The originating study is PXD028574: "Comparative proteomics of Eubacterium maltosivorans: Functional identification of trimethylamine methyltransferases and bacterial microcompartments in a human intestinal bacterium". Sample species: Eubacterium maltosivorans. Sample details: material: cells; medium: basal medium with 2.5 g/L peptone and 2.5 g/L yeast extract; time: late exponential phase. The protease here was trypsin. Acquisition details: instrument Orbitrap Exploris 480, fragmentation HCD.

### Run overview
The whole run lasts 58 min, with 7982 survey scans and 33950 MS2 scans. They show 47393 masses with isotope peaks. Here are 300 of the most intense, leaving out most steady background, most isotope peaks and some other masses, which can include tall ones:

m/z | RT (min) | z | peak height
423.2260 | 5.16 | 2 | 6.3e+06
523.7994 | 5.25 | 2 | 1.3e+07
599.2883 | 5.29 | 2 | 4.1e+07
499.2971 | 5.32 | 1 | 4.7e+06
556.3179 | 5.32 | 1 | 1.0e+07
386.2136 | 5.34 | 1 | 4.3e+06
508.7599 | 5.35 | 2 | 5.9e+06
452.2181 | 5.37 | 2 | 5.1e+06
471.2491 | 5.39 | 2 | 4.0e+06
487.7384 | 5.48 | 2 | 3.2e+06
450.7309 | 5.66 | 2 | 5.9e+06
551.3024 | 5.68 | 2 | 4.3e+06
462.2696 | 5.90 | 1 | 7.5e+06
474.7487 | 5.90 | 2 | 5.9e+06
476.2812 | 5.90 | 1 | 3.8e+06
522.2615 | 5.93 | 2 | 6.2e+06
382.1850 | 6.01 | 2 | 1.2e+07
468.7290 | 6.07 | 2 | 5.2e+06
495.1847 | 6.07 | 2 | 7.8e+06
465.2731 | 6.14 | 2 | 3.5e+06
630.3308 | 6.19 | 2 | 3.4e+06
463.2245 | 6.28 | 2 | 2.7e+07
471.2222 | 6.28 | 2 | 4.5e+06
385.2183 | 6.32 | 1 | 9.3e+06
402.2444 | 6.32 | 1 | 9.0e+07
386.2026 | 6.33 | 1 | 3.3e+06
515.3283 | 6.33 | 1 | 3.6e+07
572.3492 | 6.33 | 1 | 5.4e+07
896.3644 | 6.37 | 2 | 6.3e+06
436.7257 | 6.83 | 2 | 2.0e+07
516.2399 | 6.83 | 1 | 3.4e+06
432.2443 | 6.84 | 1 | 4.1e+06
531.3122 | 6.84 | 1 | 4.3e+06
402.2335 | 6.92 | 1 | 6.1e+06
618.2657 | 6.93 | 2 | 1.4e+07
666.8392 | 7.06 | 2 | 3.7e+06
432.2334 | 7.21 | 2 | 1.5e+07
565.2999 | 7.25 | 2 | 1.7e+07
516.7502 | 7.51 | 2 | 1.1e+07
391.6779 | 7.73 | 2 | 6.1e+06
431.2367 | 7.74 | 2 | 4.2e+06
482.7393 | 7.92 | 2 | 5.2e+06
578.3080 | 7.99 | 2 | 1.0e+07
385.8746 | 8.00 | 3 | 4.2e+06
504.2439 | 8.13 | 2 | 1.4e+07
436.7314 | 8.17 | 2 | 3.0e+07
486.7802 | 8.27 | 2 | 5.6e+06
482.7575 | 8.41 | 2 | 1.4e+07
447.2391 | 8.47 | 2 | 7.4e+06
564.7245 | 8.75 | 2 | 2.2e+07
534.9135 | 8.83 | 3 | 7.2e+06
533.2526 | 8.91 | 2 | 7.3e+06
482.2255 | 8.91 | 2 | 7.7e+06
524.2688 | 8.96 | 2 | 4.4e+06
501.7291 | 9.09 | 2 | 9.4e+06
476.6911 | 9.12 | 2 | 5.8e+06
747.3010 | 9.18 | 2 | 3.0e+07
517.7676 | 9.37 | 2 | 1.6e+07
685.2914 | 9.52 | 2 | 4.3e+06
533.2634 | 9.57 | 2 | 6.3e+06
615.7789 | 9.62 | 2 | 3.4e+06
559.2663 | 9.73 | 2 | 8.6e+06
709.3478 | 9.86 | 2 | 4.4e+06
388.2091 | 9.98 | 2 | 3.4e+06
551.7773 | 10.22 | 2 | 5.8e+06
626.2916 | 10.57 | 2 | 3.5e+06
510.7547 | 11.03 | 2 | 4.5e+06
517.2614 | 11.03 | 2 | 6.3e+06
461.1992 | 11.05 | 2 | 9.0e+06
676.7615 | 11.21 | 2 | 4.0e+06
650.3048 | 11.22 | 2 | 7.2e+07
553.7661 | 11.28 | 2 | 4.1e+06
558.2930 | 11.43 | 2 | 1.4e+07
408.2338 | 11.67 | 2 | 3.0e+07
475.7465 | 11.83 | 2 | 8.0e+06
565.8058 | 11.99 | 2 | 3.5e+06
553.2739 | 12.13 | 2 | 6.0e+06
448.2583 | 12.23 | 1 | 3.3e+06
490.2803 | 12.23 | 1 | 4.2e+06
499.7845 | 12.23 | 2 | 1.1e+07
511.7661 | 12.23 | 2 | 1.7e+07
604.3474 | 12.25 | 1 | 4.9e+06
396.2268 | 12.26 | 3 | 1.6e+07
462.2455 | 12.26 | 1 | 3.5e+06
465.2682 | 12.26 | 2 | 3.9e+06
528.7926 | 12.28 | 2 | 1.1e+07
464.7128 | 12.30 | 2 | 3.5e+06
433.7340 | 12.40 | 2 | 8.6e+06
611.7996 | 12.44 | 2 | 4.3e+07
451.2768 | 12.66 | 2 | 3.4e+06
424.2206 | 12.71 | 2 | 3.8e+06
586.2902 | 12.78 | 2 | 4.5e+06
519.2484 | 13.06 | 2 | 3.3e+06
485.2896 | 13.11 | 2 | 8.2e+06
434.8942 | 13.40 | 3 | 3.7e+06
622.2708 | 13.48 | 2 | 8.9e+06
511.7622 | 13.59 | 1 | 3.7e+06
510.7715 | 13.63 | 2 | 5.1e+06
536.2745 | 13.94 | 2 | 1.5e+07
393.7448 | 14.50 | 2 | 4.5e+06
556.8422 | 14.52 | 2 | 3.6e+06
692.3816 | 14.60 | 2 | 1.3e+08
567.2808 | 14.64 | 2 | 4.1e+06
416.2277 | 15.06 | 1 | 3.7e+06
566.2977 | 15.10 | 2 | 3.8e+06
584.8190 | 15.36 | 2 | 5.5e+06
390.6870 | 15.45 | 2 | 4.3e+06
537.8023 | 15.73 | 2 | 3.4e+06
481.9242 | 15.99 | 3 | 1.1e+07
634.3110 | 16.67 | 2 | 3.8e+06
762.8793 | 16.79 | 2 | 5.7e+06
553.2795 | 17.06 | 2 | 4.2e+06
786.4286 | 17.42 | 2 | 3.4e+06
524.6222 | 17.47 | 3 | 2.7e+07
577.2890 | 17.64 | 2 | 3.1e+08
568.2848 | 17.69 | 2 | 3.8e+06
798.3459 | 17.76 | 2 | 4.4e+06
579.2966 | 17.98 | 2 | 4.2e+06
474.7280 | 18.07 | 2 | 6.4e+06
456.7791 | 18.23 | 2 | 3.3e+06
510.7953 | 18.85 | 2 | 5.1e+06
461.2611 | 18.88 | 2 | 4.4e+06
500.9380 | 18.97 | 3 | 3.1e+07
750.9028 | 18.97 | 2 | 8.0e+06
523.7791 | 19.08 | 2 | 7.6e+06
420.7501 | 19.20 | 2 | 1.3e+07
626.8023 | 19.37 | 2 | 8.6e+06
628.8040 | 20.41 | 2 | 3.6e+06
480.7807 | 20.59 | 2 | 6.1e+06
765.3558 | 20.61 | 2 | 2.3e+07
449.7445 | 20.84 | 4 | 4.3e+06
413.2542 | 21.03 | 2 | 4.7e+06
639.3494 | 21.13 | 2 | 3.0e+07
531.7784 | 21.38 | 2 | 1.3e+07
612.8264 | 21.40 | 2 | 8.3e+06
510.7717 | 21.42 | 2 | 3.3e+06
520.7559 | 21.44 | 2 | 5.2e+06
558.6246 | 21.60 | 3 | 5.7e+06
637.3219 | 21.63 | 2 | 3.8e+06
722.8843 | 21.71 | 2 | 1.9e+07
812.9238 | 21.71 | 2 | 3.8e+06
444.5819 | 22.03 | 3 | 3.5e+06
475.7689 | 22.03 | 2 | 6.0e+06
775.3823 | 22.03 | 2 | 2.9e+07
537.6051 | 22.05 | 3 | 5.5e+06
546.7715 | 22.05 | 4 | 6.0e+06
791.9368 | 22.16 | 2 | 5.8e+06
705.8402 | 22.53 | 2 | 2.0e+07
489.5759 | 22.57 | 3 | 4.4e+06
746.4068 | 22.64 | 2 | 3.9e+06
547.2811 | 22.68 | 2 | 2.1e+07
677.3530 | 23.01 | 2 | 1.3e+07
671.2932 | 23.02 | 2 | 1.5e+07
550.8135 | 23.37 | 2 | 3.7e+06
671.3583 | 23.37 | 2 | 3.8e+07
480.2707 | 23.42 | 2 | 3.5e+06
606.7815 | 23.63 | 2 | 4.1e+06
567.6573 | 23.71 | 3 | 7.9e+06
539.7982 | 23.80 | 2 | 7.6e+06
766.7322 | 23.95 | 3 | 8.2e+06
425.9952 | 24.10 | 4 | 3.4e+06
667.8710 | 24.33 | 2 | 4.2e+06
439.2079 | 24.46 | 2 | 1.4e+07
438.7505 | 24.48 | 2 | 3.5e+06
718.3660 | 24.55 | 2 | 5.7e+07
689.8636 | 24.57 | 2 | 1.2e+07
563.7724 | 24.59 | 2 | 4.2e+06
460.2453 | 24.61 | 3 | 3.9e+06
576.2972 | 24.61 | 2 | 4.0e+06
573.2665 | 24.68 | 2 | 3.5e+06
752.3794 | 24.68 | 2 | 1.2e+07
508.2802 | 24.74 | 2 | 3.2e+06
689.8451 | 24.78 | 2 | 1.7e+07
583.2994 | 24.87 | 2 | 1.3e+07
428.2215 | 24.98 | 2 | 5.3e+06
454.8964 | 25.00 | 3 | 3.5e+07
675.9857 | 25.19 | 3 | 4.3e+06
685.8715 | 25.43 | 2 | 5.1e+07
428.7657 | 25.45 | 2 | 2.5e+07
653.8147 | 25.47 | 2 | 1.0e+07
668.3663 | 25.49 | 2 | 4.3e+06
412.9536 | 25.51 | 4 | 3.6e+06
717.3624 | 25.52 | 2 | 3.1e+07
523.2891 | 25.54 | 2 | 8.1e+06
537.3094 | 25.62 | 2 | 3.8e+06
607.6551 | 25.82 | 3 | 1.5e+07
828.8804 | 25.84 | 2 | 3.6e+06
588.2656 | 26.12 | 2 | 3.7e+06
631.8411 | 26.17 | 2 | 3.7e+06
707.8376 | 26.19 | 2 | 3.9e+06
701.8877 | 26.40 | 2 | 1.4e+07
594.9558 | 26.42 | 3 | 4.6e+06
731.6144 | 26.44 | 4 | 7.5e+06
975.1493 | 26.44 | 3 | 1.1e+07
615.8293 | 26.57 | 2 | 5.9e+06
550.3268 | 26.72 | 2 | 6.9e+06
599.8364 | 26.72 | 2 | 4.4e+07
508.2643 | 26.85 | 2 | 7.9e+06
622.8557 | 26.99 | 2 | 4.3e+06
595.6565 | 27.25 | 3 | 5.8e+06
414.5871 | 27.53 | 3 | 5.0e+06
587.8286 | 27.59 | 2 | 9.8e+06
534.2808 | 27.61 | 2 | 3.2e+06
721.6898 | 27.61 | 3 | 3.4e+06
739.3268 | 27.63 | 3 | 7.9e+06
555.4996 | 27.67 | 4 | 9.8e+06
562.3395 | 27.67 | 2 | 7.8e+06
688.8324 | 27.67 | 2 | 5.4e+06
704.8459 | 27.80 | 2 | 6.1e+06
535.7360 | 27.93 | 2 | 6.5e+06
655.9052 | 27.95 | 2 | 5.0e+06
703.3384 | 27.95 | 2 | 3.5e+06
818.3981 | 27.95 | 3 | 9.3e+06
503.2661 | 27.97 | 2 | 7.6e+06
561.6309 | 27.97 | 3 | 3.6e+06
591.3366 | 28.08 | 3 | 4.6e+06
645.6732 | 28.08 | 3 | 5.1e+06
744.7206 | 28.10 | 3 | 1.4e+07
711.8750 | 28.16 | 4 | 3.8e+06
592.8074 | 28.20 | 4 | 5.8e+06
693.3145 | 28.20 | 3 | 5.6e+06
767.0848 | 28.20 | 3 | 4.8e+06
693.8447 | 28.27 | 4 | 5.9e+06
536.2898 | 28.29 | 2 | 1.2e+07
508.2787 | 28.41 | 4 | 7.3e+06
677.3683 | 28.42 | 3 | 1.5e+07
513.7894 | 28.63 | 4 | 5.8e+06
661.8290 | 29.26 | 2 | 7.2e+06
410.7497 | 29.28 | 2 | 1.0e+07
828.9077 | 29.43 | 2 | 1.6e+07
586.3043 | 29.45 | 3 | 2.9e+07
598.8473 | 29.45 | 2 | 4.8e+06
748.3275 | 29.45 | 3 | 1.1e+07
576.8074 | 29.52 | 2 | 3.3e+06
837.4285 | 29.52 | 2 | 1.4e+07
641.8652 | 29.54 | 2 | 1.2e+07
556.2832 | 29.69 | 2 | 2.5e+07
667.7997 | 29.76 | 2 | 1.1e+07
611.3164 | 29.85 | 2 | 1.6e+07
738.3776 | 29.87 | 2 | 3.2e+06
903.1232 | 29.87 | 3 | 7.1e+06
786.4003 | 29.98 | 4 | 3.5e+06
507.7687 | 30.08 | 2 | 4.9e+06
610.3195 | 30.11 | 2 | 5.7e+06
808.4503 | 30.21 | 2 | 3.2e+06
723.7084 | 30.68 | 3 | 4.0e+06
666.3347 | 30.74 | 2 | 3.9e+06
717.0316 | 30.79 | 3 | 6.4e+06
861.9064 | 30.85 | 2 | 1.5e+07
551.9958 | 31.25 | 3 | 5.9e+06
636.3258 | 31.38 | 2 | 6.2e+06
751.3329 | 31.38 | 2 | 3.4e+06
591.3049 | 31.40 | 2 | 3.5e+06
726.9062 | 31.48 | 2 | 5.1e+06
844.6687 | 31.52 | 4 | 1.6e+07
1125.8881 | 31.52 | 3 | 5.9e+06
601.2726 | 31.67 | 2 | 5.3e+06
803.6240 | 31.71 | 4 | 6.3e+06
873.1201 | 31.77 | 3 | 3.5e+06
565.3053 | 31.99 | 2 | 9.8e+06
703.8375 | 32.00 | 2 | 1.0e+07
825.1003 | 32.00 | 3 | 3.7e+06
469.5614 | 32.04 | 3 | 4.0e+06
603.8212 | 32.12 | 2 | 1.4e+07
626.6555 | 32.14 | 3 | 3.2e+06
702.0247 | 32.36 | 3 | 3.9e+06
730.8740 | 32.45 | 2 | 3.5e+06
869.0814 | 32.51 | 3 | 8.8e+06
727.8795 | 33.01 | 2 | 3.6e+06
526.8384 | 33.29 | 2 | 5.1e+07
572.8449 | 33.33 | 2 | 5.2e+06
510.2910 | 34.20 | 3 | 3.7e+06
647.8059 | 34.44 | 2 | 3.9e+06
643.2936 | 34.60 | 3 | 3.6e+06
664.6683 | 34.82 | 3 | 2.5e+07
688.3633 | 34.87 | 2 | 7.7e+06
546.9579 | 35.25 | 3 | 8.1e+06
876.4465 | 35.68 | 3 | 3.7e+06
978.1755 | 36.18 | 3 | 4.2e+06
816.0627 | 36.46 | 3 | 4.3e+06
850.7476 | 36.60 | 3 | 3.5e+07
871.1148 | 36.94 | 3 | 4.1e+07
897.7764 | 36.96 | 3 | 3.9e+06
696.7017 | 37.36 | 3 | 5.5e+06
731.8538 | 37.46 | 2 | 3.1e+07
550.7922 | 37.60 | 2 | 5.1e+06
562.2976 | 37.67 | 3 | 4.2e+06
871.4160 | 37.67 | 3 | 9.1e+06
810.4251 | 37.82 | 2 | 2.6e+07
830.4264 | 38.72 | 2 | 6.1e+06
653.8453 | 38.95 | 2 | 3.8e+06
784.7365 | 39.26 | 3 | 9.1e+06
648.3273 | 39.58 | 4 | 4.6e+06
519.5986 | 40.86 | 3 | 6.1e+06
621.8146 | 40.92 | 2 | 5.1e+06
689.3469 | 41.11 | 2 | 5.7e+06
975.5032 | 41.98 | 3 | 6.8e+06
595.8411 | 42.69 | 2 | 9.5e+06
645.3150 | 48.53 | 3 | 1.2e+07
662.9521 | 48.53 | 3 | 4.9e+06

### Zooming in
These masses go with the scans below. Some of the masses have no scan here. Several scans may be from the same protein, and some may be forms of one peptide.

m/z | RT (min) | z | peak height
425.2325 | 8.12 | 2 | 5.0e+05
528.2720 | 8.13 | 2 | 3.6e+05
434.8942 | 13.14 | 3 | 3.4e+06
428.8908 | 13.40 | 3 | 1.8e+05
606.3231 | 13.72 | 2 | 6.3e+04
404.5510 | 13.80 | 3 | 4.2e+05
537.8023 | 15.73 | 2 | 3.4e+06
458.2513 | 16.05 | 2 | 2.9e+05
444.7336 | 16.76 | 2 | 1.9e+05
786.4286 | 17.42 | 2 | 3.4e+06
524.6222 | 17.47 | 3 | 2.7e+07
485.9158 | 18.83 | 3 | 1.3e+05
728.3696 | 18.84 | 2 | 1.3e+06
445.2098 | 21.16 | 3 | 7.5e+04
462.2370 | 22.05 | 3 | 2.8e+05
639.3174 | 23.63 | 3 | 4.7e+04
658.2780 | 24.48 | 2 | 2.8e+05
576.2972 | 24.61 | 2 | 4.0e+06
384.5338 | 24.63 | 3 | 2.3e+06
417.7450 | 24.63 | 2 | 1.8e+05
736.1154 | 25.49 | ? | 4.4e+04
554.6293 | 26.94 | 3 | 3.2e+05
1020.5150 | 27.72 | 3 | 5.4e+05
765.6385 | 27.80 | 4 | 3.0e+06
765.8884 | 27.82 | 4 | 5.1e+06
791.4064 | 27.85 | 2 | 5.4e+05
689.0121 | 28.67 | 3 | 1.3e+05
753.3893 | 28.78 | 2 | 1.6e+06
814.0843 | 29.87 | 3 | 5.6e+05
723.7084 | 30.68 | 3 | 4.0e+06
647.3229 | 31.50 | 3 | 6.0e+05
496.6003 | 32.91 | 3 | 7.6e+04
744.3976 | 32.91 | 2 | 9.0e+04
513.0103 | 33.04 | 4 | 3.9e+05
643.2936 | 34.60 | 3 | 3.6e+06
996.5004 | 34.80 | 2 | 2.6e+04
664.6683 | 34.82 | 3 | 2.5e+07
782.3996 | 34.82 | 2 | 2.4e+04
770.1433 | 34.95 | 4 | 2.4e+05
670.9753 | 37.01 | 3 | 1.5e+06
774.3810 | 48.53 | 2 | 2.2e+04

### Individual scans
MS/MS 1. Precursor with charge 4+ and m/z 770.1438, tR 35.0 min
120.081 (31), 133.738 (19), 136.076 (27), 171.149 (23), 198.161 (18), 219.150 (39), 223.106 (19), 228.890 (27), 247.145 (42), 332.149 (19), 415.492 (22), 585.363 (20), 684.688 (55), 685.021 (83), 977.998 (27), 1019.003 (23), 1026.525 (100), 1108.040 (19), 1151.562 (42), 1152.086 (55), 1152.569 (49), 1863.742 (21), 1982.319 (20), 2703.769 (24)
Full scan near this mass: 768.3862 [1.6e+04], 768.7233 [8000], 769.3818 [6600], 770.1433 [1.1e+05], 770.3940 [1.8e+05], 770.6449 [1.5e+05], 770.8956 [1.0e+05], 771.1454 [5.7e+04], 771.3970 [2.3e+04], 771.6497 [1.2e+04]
What each peak is: y5 585.363 | y17²⁺ 977.998 | y18³⁺ +P 684.688 | y19²⁺ +Y 1108.040 | y20²⁺ +S 1151.562 | b2 +VF 247.145 | b9 1026.525 | a2 219.150 | imm. F 120.081 | imm. Y 136.076 | y18³⁺ isotope 685.021
Matches:
#1 VFTTEVVSYPEMVHIGPDKDFTPVIEK [0.60]

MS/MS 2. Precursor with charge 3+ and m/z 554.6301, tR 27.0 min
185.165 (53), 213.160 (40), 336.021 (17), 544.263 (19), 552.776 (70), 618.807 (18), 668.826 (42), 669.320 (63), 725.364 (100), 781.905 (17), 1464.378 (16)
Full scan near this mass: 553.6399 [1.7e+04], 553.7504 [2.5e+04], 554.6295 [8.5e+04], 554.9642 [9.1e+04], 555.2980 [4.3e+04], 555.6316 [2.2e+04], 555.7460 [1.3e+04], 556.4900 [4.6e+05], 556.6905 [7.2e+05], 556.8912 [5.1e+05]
What each peak is: y9²⁺ 552.776 | y11²⁺ +TM 668.826 | y12²⁺ +L 725.364 | y13²⁺ +I 781.905 | b2 +VI 213.160 | y9-NH3²⁺ 544.263 | a2 185.165
Matches:
#1 VILTMPETMSVERR [0.90]

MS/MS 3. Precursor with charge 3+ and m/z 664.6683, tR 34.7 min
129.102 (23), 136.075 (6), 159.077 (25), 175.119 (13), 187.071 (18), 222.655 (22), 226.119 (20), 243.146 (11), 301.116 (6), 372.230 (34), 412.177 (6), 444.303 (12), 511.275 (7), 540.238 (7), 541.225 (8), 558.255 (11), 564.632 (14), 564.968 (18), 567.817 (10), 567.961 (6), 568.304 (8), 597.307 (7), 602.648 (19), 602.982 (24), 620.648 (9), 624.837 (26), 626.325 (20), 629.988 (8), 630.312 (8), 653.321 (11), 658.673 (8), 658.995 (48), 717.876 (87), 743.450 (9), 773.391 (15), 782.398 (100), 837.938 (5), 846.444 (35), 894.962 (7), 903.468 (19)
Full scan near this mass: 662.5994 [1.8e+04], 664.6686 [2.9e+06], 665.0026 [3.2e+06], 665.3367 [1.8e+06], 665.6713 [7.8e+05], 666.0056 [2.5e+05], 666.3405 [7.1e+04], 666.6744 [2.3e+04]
What each peak is: y1 +R 175.119 | y3 +RI 444.303 | y3²⁺ 222.655 | y6 +LAD 743.450 | y6²⁺ 372.230 | y8²⁺ +YD 511.275 | y9²⁺ +L 567.817 | y10²⁺ +N 624.837 | y11²⁺ +W 717.876 | y12²⁺ +E 782.398 | y13²⁺ +K 846.444 | y13³⁺ 564.632 | y14²⁺ +N 903.468 | y14³⁺ 602.648 | y15³⁺ +A 626.325 | b2 +DA 187.071 | b3 +N 301.116 | b5 +KE 558.255 | y12-H2O²⁺ 773.391 | y13-NH3²⁺ 837.938 | y14-NH3²⁺ 894.962 | b5-H2O 540.238 | b5-NH3 541.225 | a2 159.077 | parent-NH3³⁺ 658.995 | internal-NK 243.146 | imm. Y 136.075 | y13³⁺ isotope 564.968 | y14³⁺ isotope 602.982
Matches:
#1 DANKEWNLYDLADRIR [0.99]

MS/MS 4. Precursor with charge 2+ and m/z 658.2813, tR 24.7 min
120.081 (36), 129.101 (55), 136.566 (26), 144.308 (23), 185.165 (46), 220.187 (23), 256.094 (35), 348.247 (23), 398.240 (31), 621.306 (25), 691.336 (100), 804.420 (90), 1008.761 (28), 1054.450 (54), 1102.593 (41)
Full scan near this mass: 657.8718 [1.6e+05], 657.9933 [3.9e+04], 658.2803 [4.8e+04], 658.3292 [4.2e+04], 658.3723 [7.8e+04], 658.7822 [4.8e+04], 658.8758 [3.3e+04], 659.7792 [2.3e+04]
What each peak is: y5 621.306 | y9 1054.450 | imm. F 120.081
Matches:
#1 NFGMMNPEGYR [0.60]

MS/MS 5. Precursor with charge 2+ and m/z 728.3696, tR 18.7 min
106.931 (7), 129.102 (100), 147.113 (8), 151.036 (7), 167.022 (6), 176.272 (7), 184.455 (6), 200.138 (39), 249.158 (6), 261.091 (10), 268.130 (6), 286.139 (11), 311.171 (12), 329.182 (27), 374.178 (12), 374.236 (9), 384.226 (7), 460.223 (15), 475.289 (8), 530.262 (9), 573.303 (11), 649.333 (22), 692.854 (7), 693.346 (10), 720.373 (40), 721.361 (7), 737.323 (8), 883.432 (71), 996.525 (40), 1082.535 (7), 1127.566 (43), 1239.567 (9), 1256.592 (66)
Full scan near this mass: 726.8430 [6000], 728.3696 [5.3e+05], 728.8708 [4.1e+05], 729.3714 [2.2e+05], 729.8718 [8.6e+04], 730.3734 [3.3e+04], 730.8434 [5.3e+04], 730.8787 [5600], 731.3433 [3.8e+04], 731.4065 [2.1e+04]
What each peak is: y1 +K 147.113 | y3 +NI 374.236 | y4 +T 475.289 | y5 +C[Propionamide] 649.333 | y6 +A 720.373 | y7 +Y 883.432 | y8 +L 996.525 | y9 +M 1127.566 | y10 +E 1256.592 | y11²⁺ +K 692.854 | b2 +AK 200.138 | b3 +E 329.182 | b4 +M 460.223 | b5 +L 573.303 | y1-H2O 129.102 | y10-NH3 1239.567 | b3-H2O 311.171 | internal-EM 261.091
Matches:
#1 AKEMLYAC[Propionamide]TNIK [0.90]

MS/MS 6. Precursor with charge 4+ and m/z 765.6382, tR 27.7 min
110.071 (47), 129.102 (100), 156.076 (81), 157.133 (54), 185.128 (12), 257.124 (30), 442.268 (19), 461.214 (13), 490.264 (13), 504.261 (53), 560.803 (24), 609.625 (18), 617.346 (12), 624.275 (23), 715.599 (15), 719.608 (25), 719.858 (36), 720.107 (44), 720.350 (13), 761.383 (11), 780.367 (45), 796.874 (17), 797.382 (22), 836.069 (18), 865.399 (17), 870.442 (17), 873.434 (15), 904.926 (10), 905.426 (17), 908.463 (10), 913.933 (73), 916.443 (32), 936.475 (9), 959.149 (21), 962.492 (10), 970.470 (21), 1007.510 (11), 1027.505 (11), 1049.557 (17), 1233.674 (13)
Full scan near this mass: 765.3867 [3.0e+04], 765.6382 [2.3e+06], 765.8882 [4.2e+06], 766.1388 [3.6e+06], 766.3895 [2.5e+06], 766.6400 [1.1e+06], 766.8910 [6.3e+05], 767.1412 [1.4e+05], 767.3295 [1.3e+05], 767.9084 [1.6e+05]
What each peak is: y1 +H 156.076 | y2 +T 257.124 | y4 +GF 461.214 | y5 +Y 624.275 | y7 +GV 780.367 | y8 +K 908.463 | y15²⁺ 796.874 | y16²⁺ +H 865.399 | y17²⁺ +P 913.933 | y17³⁺ 609.625 | y18²⁺ +L 970.470 | y22³⁺ 797.382 | y24³⁺ +LD 873.434 | y25³⁺ +E 916.443 | y26³⁺ +K 959.149 | y26⁴⁺ 719.608 | b2 +AI 185.128 | b4 +KE 442.268 | b8 870.442 | b9 +H 1007.510 | b9²⁺ 504.261 | b10²⁺ +I 560.803 | b11 +L 1233.674 | b11²⁺ 617.346 | b18²⁺ 962.492 | y17-H2O²⁺ 904.926 | y17-NH3²⁺ 905.426 | a2 157.133 | parent-NH3⁴⁺ 761.383 | imm. H 110.071 | y26⁴⁺ isotope 719.858 | y26⁴⁺ 2nd isotope 720.107
Matches:
#1 AIKELDEAHILPHGGDQVNNKGVYGFTH [0.99]

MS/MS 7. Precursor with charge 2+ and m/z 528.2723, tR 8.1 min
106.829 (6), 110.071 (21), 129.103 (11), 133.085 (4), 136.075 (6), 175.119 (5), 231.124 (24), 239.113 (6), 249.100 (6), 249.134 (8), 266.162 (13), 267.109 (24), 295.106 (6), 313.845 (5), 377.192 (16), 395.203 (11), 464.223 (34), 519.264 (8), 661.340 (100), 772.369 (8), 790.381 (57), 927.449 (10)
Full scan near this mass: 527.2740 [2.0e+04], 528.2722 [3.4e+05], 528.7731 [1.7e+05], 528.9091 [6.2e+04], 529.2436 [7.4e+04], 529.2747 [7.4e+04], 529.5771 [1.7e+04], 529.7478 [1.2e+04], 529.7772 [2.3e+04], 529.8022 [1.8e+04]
What each peak is: y1 +R 175.119 | y5 661.340 | y6 +E 790.381 | y7 +H 927.449 | y7²⁺ 464.223 | b2 +KH 266.162 | b3 +E 395.203 | y6-H2O 772.369 | b2-NH3 249.134 | b3-H2O 377.192 | parent-H2O²⁺ 519.264 | internal-HE-CO 239.113 | internal-HE-H2O 249.100 | internal-HE 267.109 | imm. H 110.071
Matches:
#1 KHEPFQNR [0.99]

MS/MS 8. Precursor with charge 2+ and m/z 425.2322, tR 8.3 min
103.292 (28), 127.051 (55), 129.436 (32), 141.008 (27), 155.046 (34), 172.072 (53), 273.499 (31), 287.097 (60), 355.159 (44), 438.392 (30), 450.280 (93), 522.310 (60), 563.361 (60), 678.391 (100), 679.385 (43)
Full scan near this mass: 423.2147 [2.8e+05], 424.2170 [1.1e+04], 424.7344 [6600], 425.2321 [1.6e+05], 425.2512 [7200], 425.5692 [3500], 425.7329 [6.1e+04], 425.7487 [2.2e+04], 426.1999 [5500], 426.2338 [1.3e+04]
What each peak is: y3 +FRK 450.280 | y4 +I 563.361 | y5 +D 678.391 | b2 +GN 172.072 | b3 +D 287.097 | b2-NH3 155.046
Matches:
#1 GNDIFRK [0.95]

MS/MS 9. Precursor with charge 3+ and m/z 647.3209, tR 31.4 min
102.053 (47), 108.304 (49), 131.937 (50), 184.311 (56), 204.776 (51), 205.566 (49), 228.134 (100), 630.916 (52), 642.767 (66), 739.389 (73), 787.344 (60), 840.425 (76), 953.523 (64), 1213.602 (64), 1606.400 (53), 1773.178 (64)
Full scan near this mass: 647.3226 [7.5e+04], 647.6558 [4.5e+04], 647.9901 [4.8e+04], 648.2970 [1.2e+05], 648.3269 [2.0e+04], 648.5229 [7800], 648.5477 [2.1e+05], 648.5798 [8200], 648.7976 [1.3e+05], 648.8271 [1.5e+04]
What each peak is: y6 739.389 | y7 +T 840.425 | y8 +L 953.523 | y10 +ME 1213.602 | b2 +VQ 228.134
Matches:
#1 VQEAAEVMELTAQDLHR [0.90]

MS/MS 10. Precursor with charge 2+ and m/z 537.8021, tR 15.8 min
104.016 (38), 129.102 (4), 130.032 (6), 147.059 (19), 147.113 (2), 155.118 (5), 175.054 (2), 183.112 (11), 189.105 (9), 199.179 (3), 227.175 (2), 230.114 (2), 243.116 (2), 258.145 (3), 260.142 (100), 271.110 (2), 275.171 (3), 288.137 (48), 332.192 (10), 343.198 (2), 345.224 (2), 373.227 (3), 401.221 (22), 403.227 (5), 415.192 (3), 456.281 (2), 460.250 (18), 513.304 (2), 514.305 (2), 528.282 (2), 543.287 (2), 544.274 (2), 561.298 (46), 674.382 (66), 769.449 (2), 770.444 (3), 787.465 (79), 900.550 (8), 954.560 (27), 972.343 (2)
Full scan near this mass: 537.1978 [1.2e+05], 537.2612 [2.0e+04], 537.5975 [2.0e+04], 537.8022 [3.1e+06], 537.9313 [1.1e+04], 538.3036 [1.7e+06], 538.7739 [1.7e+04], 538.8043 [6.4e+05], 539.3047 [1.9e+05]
What each peak is: y1 +K 147.113 | y2 +Q 275.171 | y3 +G 332.192 | y4 +A 403.227 | y5 +G 460.250 | y6 +T 561.298 | y7 +I 674.382 | y8 +I 787.465 | y9 +L 900.550 | b2 +C[Propionamide]L 288.137 | b3 +I 401.221 | b4 +I 514.305 | y1-H2O 129.102 | y2-NH3 258.145 | y6-H2O 543.287 | y6-NH3 544.274 | y8-H2O 769.449 | y8-NH3 770.444 | a1 147.059 | a2 260.142 | a3 373.227 | internal-LI-CO 199.179 | internal-LI 227.175 | internal-TGA 230.114 | internal-ITGA 343.198
Matches:
#1 C[Propionamide]LIITGAGQK [0.90]

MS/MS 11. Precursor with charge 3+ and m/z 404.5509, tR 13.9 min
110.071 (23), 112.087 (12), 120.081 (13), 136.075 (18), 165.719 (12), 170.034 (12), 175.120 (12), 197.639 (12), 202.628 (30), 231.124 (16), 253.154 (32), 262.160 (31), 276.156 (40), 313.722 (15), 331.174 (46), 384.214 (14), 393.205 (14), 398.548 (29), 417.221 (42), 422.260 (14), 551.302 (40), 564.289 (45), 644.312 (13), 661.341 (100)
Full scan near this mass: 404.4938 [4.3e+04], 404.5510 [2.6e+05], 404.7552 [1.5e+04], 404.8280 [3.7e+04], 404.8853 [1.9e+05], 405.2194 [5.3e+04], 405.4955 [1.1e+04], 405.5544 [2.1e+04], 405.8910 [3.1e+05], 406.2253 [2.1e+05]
Compared with scan 7, this peptide measures about 156.10 Da heavier. Shared peaks include that scan's y1 and y5. Moved by the same mass: that scan's b2 to 422.260 (b3 here), b3 to 551.302 (b4 here).
What each peak is: y1 +R 175.120 | y3 +QN 417.221 | y4 +F 564.289 | y5 +P 661.341 | y5²⁺ 331.174 | b3 +RKH 422.260 | b4 +E 551.302 | b4²⁺ 276.156 | y5-NH3 644.312 | b3-H2O²⁺ 202.628 | parent-H2O³⁺ 398.548 | imm. H 110.071 | imm. R-NH3 112.087 | imm. F 120.081
Matches:
#1 RKHEPFQNR [0.99]

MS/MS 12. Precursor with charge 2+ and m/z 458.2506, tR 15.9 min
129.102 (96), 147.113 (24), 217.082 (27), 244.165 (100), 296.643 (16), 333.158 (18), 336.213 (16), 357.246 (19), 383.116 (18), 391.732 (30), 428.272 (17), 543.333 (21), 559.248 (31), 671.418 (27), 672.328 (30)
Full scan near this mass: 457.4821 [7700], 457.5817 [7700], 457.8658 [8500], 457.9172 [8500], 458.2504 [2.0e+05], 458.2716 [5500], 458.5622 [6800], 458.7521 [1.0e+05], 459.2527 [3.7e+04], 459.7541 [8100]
What each peak is: y1 +K 147.113 | y2 +P 244.165 | y3 +L 357.246 | y4 +W 543.333 | y5 +K 671.418 | y5²⁺ 336.213 | b4 559.248 | b5 +L 672.328 | y1-H2O 129.102 | y6-H2O²⁺ 391.732 | a2 217.082
Matches:
#1 DEKWLPK [0.99]

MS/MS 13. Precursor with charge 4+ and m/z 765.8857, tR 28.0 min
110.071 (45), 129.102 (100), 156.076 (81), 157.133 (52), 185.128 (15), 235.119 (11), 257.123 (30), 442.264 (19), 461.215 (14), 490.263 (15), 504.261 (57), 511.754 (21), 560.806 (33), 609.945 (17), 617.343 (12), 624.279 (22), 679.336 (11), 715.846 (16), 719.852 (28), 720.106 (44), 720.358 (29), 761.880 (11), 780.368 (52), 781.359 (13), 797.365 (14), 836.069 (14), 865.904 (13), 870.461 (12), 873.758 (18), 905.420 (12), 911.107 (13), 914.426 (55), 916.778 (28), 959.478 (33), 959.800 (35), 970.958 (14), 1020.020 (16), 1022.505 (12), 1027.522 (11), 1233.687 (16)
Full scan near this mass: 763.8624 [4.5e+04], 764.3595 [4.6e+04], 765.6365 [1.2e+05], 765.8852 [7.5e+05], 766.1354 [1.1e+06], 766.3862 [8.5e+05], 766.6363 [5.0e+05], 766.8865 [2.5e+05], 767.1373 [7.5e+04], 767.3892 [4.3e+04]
Relative to scan 6, this peptide measures about 0.99 Da heavier. Shared peaks include that scan's b10²⁺, b11, b11²⁺, y1, y2, y4, y5 and y7. Shifted by that mass, divided by the ion's charge: scan 6's y15²⁺ to 797.365, y16²⁺ to 865.904, y17²⁺ to 914.426, y17³⁺ to 609.945, y18²⁺ to 970.958.
What each peak is: y1 +H 156.076 | y2 +T 257.123 | y4 +GF 461.215 | y5 +Y 624.279 | y7 +GV 780.368 | y9 +NK 1022.505 | y9²⁺ 511.754 | y15²⁺ 797.365 | y16²⁺ +H 865.904 | y17²⁺ +P 914.426 | y17³⁺ 609.945 | y18²⁺ +L 970.958 | y19²⁺ +I 1027.522 | y23³⁺ 836.069 | y24³⁺ +L 873.758 | y25³⁺ +E 916.778 | y26³⁺ +K 959.478 | y26⁴⁺ 719.852 | b2 +AI 185.128 | b4 +KE 442.264 | b8 870.461 | b9²⁺ +H 504.261 | b10²⁺ +I 560.806 | b11 +L 1233.687 | b11²⁺ 617.343 | b19²⁺ 1020.020 | y17-H2O²⁺ 905.420 | a2 157.133 | internal-PH 235.119 | imm. H 110.071 | y26⁴⁺ isotope 720.106 | y26⁴⁺ 2nd isotope 720.358
Matches:
#1 AIKELDEAHILPHGGDQVN[Deamidated]NKGVYGFTH [0.85]
#2 AIKELDEAHILPHGGDQ[Deamidated]VNNKGVYGFTH [0.10]

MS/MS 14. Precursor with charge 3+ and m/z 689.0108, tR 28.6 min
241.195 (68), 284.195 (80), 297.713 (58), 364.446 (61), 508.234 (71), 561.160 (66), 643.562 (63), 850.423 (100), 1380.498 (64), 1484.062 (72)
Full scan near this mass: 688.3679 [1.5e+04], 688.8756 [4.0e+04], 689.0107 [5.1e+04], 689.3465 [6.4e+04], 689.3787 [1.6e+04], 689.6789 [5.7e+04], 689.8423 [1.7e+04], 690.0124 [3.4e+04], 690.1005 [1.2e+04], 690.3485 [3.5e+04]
What each peak is: y4 508.234 | y7 +DKV 850.423
Matches:
#1 TEEKQQLTAWDKVMMAR [0.60]

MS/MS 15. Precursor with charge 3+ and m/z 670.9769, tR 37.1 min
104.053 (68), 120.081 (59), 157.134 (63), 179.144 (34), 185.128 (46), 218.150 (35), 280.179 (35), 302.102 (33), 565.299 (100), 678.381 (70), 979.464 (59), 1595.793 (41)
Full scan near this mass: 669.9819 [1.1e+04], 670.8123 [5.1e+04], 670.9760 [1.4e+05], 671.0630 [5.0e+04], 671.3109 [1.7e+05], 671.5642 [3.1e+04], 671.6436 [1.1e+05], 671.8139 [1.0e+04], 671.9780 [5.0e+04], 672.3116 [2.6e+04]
What each peak is: y2 +AK 218.150 | y5 +AFE 565.299 | y6 +I 678.381 | y9 +DDA 979.464 | b2 +AI 185.128 | a2 157.134 | imm. M 104.053 | imm. F 120.081
Matches:
#1 AINDGLEMGMDDAIAFEAK [0.90]

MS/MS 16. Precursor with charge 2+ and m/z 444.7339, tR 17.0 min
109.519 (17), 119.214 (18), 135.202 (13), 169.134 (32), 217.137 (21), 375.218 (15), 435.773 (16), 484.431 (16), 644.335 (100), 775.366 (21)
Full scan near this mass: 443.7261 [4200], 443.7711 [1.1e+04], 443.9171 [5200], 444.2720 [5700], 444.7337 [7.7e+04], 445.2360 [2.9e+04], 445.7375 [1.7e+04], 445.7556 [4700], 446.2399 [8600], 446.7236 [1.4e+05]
What each peak is: y6 644.335 | y7 +M 775.366 | a2 217.137
Matches:
#1 LMGIDSPR [0.90]

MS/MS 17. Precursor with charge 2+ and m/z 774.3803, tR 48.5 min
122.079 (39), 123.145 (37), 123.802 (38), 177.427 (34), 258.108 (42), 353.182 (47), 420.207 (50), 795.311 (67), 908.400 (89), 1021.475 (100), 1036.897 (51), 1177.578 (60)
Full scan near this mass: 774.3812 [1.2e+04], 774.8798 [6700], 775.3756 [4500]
What each peak is: y3 +MNR 420.207 | y6 +MED 795.311 | y7 +L 908.400 | y8 +L 1021.475 | y10 +GV 1177.578 | b2 +EQ 258.108 | b3-H2O 353.182
Matches:
#1 EQLGVLLMEDMNR [0.99]

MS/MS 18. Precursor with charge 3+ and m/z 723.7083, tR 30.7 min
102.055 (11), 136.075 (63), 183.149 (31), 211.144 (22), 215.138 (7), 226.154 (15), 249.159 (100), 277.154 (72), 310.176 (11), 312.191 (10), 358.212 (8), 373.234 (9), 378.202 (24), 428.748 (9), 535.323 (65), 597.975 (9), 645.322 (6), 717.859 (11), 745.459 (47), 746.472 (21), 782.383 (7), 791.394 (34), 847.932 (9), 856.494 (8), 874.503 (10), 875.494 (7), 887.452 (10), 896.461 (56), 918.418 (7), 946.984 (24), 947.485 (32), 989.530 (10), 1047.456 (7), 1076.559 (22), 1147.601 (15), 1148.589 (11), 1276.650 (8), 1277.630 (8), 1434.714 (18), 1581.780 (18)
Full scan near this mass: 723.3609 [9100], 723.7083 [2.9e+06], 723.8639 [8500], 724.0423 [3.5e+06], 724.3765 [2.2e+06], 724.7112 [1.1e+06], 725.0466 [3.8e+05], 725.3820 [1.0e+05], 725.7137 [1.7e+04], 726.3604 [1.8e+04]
What each peak is: y2 +YK 310.176 | y4 +PK 535.323 | y6 +PL 745.459 | y6²⁺ 373.234 | y7 +E 874.503 | y8 +D 989.530 | y9 +S 1076.559 | y10 +A 1147.601 | y11 +E 1276.650 | y13 +GT 1434.714 | y13²⁺ 717.859 | y14 +F 1581.780 | y14²⁺ 791.394 | y15²⁺ +I 847.932 | y16²⁺ +P 896.461 | y16³⁺ 597.975 | y17²⁺ +T 946.984 | b2 +YL 277.154 | b3 +T 378.202 | y7-H2O 856.494 | y7-H2O²⁺ 428.748 | y14-H2O²⁺ 782.383 | y16-H2O²⁺ 887.452 | a2 249.159 | internal-PI-CO 183.149 | internal-PI 211.144 | internal-LT 215.138 | internal-PK 226.154 | internal-LTP 312.191 | internal-PIF 358.212 | internal-PIFGTE 645.322 | imm. E 102.055 | imm. Y 136.075 | y17²⁺ isotope 947.485
Matches:
#1 YLTPIFGTEASDEPLPKYK [0.99]

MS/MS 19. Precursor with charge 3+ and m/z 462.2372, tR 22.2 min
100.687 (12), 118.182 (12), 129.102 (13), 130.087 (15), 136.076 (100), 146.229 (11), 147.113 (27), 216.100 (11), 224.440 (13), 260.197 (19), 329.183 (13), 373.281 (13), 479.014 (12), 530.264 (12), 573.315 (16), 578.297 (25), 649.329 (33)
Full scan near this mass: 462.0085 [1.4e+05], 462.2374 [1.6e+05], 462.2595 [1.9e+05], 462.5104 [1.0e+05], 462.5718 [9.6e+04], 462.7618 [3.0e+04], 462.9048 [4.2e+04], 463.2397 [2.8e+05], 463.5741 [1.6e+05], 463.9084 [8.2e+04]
Relative to scan 5, the neutral mass is about 71.03 Da lighter. The peaks in common include that scan's b3 and y1. Moved by the same mass: that scan's y5 to 578.297, y6 to 649.329.
What each peak is: y1 +K 147.113 | y2 +I 260.197 | y5 +CTN 578.297 | y6 +A 649.329 | b3 +AKE 329.183 | y1-H2O 129.102 | y1-NH3 130.087 | internal-TN 216.100 | imm. Y 136.076
Matches:
#1 AKEMLYACTNIK [0.99]

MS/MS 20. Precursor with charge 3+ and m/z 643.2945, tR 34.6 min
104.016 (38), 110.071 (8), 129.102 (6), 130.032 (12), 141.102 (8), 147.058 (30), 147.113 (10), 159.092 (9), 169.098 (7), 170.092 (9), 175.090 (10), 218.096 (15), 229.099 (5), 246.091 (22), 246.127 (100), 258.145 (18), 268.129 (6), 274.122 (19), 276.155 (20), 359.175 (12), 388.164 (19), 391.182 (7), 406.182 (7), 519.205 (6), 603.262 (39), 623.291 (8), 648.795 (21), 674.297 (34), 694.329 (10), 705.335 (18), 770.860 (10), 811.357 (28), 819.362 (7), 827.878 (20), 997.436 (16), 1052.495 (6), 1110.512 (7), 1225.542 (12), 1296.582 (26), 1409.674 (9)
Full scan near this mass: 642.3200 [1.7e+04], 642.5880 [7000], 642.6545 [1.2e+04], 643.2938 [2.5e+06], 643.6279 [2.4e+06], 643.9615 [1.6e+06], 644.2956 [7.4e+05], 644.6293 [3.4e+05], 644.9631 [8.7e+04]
What each peak is: y1 +K 147.113 | y2 +E 276.155 | y3 +D 391.182 | y5 +PD 603.262 | y6 +A 674.297 | y7 +H 811.357 | y7²⁺ 406.182 | y8 +W 997.436 | y9 +L 1110.512 | y10 +D 1225.542 | y11 +A 1296.582 | y11²⁺ 648.795 | y12 +I 1409.674 | y12²⁺ 705.335 | y13²⁺ +M 770.860 | y14²⁺ +N 827.878 | b2 +C[Propionamide]V 274.122 | b3 +N 388.164 | b4 +M 519.205 | y1-H2O 129.102 | y2-H2O 258.145 | y14-NH3²⁺ 819.362 | a1 147.058 | a2 246.127 | internal-AP-CO 141.102 | internal-AP 169.098 | internal-NM-CO 218.096 | internal-NM 246.091 | internal-NMI 359.175 | imm. H 110.071 | imm. W 159.092
Matches:
#1 C[Propionamide]VNMIADLWHAPDDEK [0.75]

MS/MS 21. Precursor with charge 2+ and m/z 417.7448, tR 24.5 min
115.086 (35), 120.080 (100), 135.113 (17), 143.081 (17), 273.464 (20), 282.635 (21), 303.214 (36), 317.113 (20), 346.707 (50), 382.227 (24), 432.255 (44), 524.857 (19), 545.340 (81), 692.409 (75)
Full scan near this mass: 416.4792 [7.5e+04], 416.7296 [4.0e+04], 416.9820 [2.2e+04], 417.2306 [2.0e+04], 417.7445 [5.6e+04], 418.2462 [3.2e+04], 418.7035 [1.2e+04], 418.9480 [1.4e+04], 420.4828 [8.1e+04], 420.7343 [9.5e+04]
What each peak is: y2 +KR 303.214 | y3 +E 432.255 | y4 +L 545.340 | y5 +F 692.409 | y5²⁺ 346.707 | y6²⁺ +A 382.227 | b2 +AA 143.081 | a2 115.086 | imm. F 120.080
Matches:
#1 AAFLEKR [0.99]

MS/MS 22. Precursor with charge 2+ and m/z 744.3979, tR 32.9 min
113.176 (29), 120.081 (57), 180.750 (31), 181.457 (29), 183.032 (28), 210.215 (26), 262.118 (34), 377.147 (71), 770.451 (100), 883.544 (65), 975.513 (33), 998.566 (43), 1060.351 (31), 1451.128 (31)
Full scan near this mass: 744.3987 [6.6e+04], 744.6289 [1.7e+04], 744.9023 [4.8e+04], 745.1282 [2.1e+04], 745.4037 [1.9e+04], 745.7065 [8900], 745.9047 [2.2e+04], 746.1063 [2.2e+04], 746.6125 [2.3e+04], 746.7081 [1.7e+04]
What each peak is: y8 770.451 | y9 +L 883.544 | y10 +D 998.566 | b2 +FN 262.118 | b3 +D 377.147 | imm. F 120.081
Matches:
#1 FNDLDLGTIGGLPR [0.90]

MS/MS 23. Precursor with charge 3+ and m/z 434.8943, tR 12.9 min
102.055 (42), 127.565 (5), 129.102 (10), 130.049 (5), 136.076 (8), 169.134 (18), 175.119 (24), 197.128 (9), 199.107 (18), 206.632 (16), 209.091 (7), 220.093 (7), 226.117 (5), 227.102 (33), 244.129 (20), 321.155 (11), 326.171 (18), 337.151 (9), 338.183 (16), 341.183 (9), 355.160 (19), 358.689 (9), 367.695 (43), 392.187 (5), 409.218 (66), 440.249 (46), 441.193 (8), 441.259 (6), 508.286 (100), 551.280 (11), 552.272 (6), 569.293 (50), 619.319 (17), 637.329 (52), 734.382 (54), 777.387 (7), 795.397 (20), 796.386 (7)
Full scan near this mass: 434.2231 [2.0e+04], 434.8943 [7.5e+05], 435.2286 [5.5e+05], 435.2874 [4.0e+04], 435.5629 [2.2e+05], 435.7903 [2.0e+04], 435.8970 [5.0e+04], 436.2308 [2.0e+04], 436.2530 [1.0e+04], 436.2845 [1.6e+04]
What each peak is: y1 +R 175.119 | y2 +Y 338.183 | y3 +A 409.218 | y4 +V 508.286 | y5 +E 637.329 | y6 +P 734.382 | y6²⁺ 367.695 | b2 +KD 244.129 | b3 +P 341.183 | b4 +V 440.249 | b5 +E 569.293 | y2-NH3 321.155 | y5-H2O 619.319 | y6-H2O²⁺ 358.689 | b2-H2O 226.117 | b2-NH3 227.102 | b5-H2O 551.280 | b5-NH3 552.272 | internal-PV-CO 169.134 | internal-PV 197.128 | internal-PVE 326.171 | imm. E 102.055 | imm. Y 136.076
Matches:
#1 KDPVEPEVAYR [0.99]

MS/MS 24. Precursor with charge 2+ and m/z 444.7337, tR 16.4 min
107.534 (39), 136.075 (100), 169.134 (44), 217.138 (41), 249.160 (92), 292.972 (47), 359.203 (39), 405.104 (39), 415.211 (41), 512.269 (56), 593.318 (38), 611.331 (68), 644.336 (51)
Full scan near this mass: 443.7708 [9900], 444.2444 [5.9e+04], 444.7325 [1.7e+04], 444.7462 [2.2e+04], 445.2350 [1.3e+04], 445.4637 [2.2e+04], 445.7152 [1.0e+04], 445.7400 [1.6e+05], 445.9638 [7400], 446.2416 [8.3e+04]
What each peak is: y3 +SPR 359.203 | y6 +GID 644.336 | a2 217.138
Matches:
#1 LMGIDSPR [0.90]

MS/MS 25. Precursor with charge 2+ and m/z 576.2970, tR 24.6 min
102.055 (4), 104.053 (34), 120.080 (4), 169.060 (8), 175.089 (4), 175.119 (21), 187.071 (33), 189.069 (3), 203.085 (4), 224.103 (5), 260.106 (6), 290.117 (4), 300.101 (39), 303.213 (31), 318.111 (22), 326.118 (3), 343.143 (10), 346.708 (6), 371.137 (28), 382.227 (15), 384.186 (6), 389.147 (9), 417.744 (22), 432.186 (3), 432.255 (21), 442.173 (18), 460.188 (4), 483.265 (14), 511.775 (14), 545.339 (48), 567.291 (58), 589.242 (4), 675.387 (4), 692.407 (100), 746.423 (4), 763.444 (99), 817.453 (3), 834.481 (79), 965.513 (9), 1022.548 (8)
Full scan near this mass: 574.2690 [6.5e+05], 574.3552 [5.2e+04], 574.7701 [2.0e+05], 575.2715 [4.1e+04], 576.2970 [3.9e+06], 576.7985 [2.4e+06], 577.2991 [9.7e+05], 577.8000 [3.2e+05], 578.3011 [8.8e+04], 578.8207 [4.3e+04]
Relative to scan 21, this peptide measures about 317.10 Da heavier. The two peak together, so the shorter may have broken off the longer in the ion source. Shared peaks include scan 21's y2, y3, y4, y5, y5²⁺ and y6²⁺. Shifted by that mass: that scan's b2 to 460.188 (b5 here).
What each peak is: y1 +R 175.119 | y2 +K 303.213 | y3 +E 432.255 | y4 +L 545.339 | y5 +F 692.407 | y5²⁺ 346.708 | y6 +A 763.444 | y6²⁺ 382.227 | y7 +A 834.481 | y7²⁺ 417.744 | y8 +M 965.513 | y8²⁺ 483.265 | y9 +G 1022.548 | y9²⁺ 511.775 | b2 +EG 187.071 | b3 +M 318.111 | b4 +A 389.147 | b5 +A 460.188 | y5-NH3 675.387 | y6-NH3 746.423 | y7-NH3 817.453 | b2-H2O 169.060 | b3-H2O 300.101 | b4-H2O 371.137 | b5-H2O 442.173 | b6-H2O 589.242 | a1 102.055 | a3 290.117 | parent-H2O²⁺ 567.291 | internal-MA-CO 175.089 | internal-GM 189.069 | internal-MA 203.085 | internal-GMA 260.106 | imm. M 104.053 | imm. F 120.080
Matches:
#1 EGMAAFLEKR [0.99]

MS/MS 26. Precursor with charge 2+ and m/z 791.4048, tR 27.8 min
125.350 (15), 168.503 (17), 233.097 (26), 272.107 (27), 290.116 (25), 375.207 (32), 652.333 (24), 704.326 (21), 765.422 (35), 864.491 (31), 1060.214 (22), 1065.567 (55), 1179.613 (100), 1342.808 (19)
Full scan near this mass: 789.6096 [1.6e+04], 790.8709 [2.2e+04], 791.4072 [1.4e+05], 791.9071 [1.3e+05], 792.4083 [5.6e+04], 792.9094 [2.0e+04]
What each peak is: y6 652.333 | y7 +L 765.422 | y8 +V 864.491 | y11 +GGS 1065.567 | y12 +N 1179.613 | b2 +MT 233.097 | b3 +G 290.116 | b3-H2O 272.107
Matches:
#1 MTGINGGSVLTTGFAR [0.90]

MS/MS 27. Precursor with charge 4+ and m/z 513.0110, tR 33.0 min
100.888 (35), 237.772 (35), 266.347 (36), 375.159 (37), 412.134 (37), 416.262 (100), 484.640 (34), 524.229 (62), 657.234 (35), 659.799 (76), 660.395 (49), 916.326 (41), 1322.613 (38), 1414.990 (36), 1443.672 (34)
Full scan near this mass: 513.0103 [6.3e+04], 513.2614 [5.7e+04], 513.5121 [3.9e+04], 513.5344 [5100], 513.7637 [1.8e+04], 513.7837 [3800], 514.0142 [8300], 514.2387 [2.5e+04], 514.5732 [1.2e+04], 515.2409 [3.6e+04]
What each peak is: y4 416.262 | y6 +MI 660.395 | b9²⁺ 524.229 | b12²⁺ +LTG 659.799
Matches:
#1 DHTAHLQDELTGAMIGLAR [0.60]

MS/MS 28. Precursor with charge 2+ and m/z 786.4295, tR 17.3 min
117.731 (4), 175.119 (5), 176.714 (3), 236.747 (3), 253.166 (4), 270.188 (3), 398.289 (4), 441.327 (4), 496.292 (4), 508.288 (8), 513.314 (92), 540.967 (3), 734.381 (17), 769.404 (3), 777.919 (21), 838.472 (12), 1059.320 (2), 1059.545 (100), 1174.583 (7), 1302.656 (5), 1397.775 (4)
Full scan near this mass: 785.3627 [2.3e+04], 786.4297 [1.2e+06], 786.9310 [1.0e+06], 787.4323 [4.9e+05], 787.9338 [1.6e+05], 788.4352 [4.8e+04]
Against scan 23, the neutral mass is about 269.18 Da heavier. The peaks in common include that scan's y1, y4 and y6. Moved by the same mass: that scan's b2 to 513.314 (b4 here), b5 to 838.472 (b7 here).
What each peak is: y1 +R 175.119 | y4 +VAY 508.288 | y6 +PE 734.381 | y9 +PVE 1059.545 | y10 +D 1174.583 | y11 +K 1302.656 | b2 +LR 270.188 | b3 +K 398.289 | b4 +D 513.314 | b7 +PVE 838.472 | b2-NH3 253.166 | b4-NH3 496.292 | parent-NH3²⁺ 777.919
Matches:
#1 LRKDPVEPEVAYR [0.99]

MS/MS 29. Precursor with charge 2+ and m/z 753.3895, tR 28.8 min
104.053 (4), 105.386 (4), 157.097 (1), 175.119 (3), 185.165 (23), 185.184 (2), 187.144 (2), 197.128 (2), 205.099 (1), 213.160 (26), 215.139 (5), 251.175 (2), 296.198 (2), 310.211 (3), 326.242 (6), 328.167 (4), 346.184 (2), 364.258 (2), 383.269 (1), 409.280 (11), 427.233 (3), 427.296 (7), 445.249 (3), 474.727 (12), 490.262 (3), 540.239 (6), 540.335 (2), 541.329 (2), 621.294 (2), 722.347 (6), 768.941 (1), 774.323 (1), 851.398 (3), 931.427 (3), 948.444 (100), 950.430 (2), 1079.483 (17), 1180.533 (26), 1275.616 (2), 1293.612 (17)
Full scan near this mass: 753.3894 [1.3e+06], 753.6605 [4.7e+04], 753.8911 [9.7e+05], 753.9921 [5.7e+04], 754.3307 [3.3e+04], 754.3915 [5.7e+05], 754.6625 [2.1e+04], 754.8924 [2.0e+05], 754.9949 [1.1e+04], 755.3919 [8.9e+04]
What each peak is: y1 +R 175.119 | y4 +SVE 490.262 | y5 +M 621.294 | y6 +T 722.347 | y7 +E 851.398 | y8 +P 948.444 | y8²⁺ 474.727 | y9 +M 1079.483 | y9²⁺ 540.239 | y10 +T 1180.533 | y11 +L 1293.612 | b2 +VI 213.160 | b3 +L 326.242 | b4 +T 427.296 | y8-NH3 931.427 | y11-H2O 1275.616 | b4-H2O 409.280 | a2 185.165 | internal-LT-CO 187.144 | internal-LT-H2O 197.128 | internal-LT 215.139 | imm. M 104.053
Matches:
#1 VILTMPETMSVER [0.99]

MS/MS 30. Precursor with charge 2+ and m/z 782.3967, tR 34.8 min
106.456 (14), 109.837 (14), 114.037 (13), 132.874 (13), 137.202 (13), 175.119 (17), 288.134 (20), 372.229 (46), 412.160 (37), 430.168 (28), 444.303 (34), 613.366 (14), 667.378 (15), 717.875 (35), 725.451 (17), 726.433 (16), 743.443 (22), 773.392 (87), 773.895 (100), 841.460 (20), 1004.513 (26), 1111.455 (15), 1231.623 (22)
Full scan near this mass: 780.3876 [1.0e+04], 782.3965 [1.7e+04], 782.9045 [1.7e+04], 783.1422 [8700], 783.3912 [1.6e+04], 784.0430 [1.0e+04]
Compared with scan 3, this peptide measures about 428.20 Da lighter. The peaks in common include scan 3's y1, y3, y6, y6²⁺ and y11²⁺.
What each peak is: y1 +R 175.119 | y3 +RI 444.303 | y6 +LAD 743.443 | y6²⁺ 372.229 | y11²⁺ 717.875 | b3 +EWN 430.168 | y7-NH3 841.460 | y8-NH3 1004.513 | b3-H2O 412.160 | a2 288.134 | parent-H2O²⁺ 773.392 | parent-H2O²⁺ isotope 773.895
Matches:
#1 EWNLYDLADRIR [0.90]

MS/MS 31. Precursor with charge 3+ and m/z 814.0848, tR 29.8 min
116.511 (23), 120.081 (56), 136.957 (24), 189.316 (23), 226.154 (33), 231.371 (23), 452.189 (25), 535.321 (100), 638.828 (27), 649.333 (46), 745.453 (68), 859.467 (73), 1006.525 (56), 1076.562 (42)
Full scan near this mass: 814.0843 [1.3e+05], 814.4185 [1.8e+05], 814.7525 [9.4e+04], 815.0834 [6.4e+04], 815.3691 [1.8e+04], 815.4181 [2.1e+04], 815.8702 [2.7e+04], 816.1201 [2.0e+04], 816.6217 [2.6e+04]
Relative to scan 18, this peptide measures about 271.13 Da heavier. The peaks in common include scan 18's y4, y6 and y9. Shifted by that mass: that scan's b3 to 649.333 (b5 here).
What each peak is: y4 535.321 | y6 +PL 745.453 | y9 +SDE 1076.562 | y11²⁺ +EA 638.828 | b5 649.333 | b7 +PI 859.467 | b8 +F 1006.525 | internal-PK 226.154 | imm. F 120.081
Matches:
#1 DRYLTPIFGTEASDEPLPKYK [0.90]

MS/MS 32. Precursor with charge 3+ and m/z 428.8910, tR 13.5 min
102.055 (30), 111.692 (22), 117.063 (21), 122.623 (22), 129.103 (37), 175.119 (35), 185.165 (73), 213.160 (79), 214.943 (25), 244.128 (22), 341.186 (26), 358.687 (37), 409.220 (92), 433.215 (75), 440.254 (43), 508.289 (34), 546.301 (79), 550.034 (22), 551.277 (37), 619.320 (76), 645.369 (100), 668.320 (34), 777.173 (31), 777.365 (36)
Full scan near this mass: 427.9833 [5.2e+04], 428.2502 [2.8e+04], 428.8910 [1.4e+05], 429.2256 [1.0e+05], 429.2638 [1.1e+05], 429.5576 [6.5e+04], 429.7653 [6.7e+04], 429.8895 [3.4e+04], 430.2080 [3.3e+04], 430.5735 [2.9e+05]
Relative to scan 23, the neutral mass is about 18.01 Da lighter. The peaks in common include that scan's b2, b3, b4, y1, y3 and y4. Shifted by that mass, divided by the ion's charge: scan 23's y5 to 619.320, y6²⁺ to 358.687.
What each peak is: y1 +R 175.119 | y3 +AY 409.220 | y4 +V 508.289 | y5 +E[Dehydrated] 619.320 | y6²⁺ +P 358.687 | b2 +KD 244.128 | b3 +P 341.186 | b4 +V 440.254 | b7 +EPE[Dehydrated] 777.365 | b5-H2O 551.277 | imm. E 102.055
Matches:
#1 KDPVEPE[Dehydrated]VAYR [0.75]
#2 KDPVE[Dehydrated]PEVAYR [0.15]

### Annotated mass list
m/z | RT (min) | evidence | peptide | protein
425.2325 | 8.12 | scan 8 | GNDIFRK | short-chain-enoyl-CoA hydratase (A0A4P9CAJ7)
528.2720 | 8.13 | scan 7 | KHEPFQNR | short-chain-enoyl-CoA hydratase (A0A4P9CAJ7)
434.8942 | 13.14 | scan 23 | KDPVEPEVAYR | Glutamate decarboxylase (A0A4P9CDW7)
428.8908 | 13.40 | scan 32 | KDPVEPE[Dehydrated]VAYR (site uncertain) | Glutamate decarboxylase (A0A4P9CDW7)
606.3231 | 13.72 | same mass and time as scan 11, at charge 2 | RKHEPFQNR | short-chain-enoyl-CoA hydratase (A0A4P9CAJ7)
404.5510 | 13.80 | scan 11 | RKHEPFQNR | short-chain-enoyl-CoA hydratase (A0A4P9CAJ7)
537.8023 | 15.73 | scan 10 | C[Propionamide]LIITGAGQK | short-chain-enoyl-CoA hydratase (A0A4P9CAJ7)
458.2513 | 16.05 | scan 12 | DEKWLPK | Glutamate decarboxylase (A0A4P9CDW7)
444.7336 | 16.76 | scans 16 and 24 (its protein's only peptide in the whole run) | LMGIDSPR | pdxA (rests on one peptide)
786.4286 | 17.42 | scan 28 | LRKDPVEPEVAYR | Glutamate decarboxylase (A0A4P9CDW7)
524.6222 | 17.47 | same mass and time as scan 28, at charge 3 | LRKDPVEPEVAYR | Glutamate decarboxylase (A0A4P9CDW7)
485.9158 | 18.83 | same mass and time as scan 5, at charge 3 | AKEMLYAC[Propionamide]TNIK | short-chain-enoyl-CoA hydratase (A0A4P9CAJ7)
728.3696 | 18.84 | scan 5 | AKEMLYAC[Propionamide]TNIK | short-chain-enoyl-CoA hydratase (A0A4P9CAJ7)
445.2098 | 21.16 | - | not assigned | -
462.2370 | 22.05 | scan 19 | AKEMLYACTNIK | short-chain-enoyl-CoA hydratase (A0A4P9CAJ7)
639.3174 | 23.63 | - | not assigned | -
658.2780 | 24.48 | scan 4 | NFGMMNPEGYR (uncertain) | accA, if the peptide is right
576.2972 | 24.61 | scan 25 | EGMAAFLEKR | short-chain-enoyl-CoA hydratase (A0A4P9CAJ7)
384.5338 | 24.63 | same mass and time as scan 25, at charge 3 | EGMAAFLEKR | short-chain-enoyl-CoA hydratase (A0A4P9CAJ7)
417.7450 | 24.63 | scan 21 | AAFLEKR | short-chain-enoyl-CoA hydratase (A0A4P9CAJ7)
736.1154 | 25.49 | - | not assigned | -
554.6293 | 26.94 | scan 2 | VILTMPETMSVERR | cysK
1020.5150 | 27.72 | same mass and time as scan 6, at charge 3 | AIKELDEAHILPHGGDQVNNKGVYGFTH | Glutamate decarboxylase (A0A4P9CDW7)
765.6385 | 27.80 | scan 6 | AIKELDEAHILPHGGDQVNNKGVYGFTH | Glutamate decarboxylase (A0A4P9CDW7)
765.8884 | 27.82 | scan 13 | AIKELDEAHILPHGGDQVN[Deamidated]NKGVYGFTH (site uncertain) | Glutamate decarboxylase (A0A4P9CDW7)
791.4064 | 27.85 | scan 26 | MTGINGGSVLTTGFAR | hcp
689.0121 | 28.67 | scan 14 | TEEKQQLTAWDKVMMAR (uncertain) | accA, if the peptide is right
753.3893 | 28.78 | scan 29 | VILTMPETMSVER | cysK
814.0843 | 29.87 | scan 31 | DRYLTPIFGTEASDEPLPKYK | Glutamate decarboxylase (A0A4P9CDW7)
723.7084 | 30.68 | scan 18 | YLTPIFGTEASDEPLPKYK | Glutamate decarboxylase (A0A4P9CDW7)
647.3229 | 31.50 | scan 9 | VQEAAEVMELTAQDLHR | accA
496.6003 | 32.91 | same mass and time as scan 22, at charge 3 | FNDLDLGTIGGLPR | hcp
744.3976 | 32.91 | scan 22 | FNDLDLGTIGGLPR | hcp
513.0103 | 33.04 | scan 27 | DHTAHLQDELTGAMIGLAR (uncertain) | hcp, if the peptide is right
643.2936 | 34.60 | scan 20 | C[Propionamide]VNMIADLWHAPDDEK (uncertain) | Glutamate decarboxylase (A0A4P9CDW7), if the peptide is right
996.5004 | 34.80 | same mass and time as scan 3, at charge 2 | DANKEWNLYDLADRIR | Glutamate decarboxylase (A0A4P9CDW7)
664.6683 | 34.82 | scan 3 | DANKEWNLYDLADRIR | Glutamate decarboxylase (A0A4P9CDW7)
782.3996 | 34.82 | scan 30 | EWNLYDLADRIR | Glutamate decarboxylase (A0A4P9CDW7)
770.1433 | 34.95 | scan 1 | VFTTEVVSYPEMVHIGPDKDFTPVIEK (uncertain) | hcp, if the peptide is right
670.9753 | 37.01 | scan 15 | AINDGLEMGMDDAIAFEAK | short-chain-enoyl-CoA hydratase (A0A4P9CAJ7)
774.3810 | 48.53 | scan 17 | EQLGVLLMEDMNR | Glutamate decarboxylase (A0A4P9CDW7)

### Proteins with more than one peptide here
- Scans 2 and 29: 2 peptides of Cysteine synthase (cysK, A0A4P9CC48). These scans cover residues 93-106 of its 310 residues.
- Scans 3, 6, 12, 13, 17, 18, 23, 28, 30, 31 and 32: 9 peptides of Glutamate decarboxylase (CPZ25_017700, A0A4P9CDW7). These scans cover residues 13-46, 295-301, 386-401 and 432-472 of its 472 residues. Scan 20 may belong here too.
- Scans 5, 7, 8, 10, 11, 15, 19, 21 and 25: 8 peptides of short-chain-enoyl-CoA hydratase (CPZ25_015200, A0A4P9CAJ7). These scans cover residues 48-57, 83-89, 155-166, 210-228 and 241-258 of its 258 residues.
- Scans 22 and 26: 2 peptides of Hydroxylamine reductase (hcp, A0A4V1GLL1). These scans cover residues 332-347 and 408-421 of its 520 residues. Scans 1 and 27 may belong here too.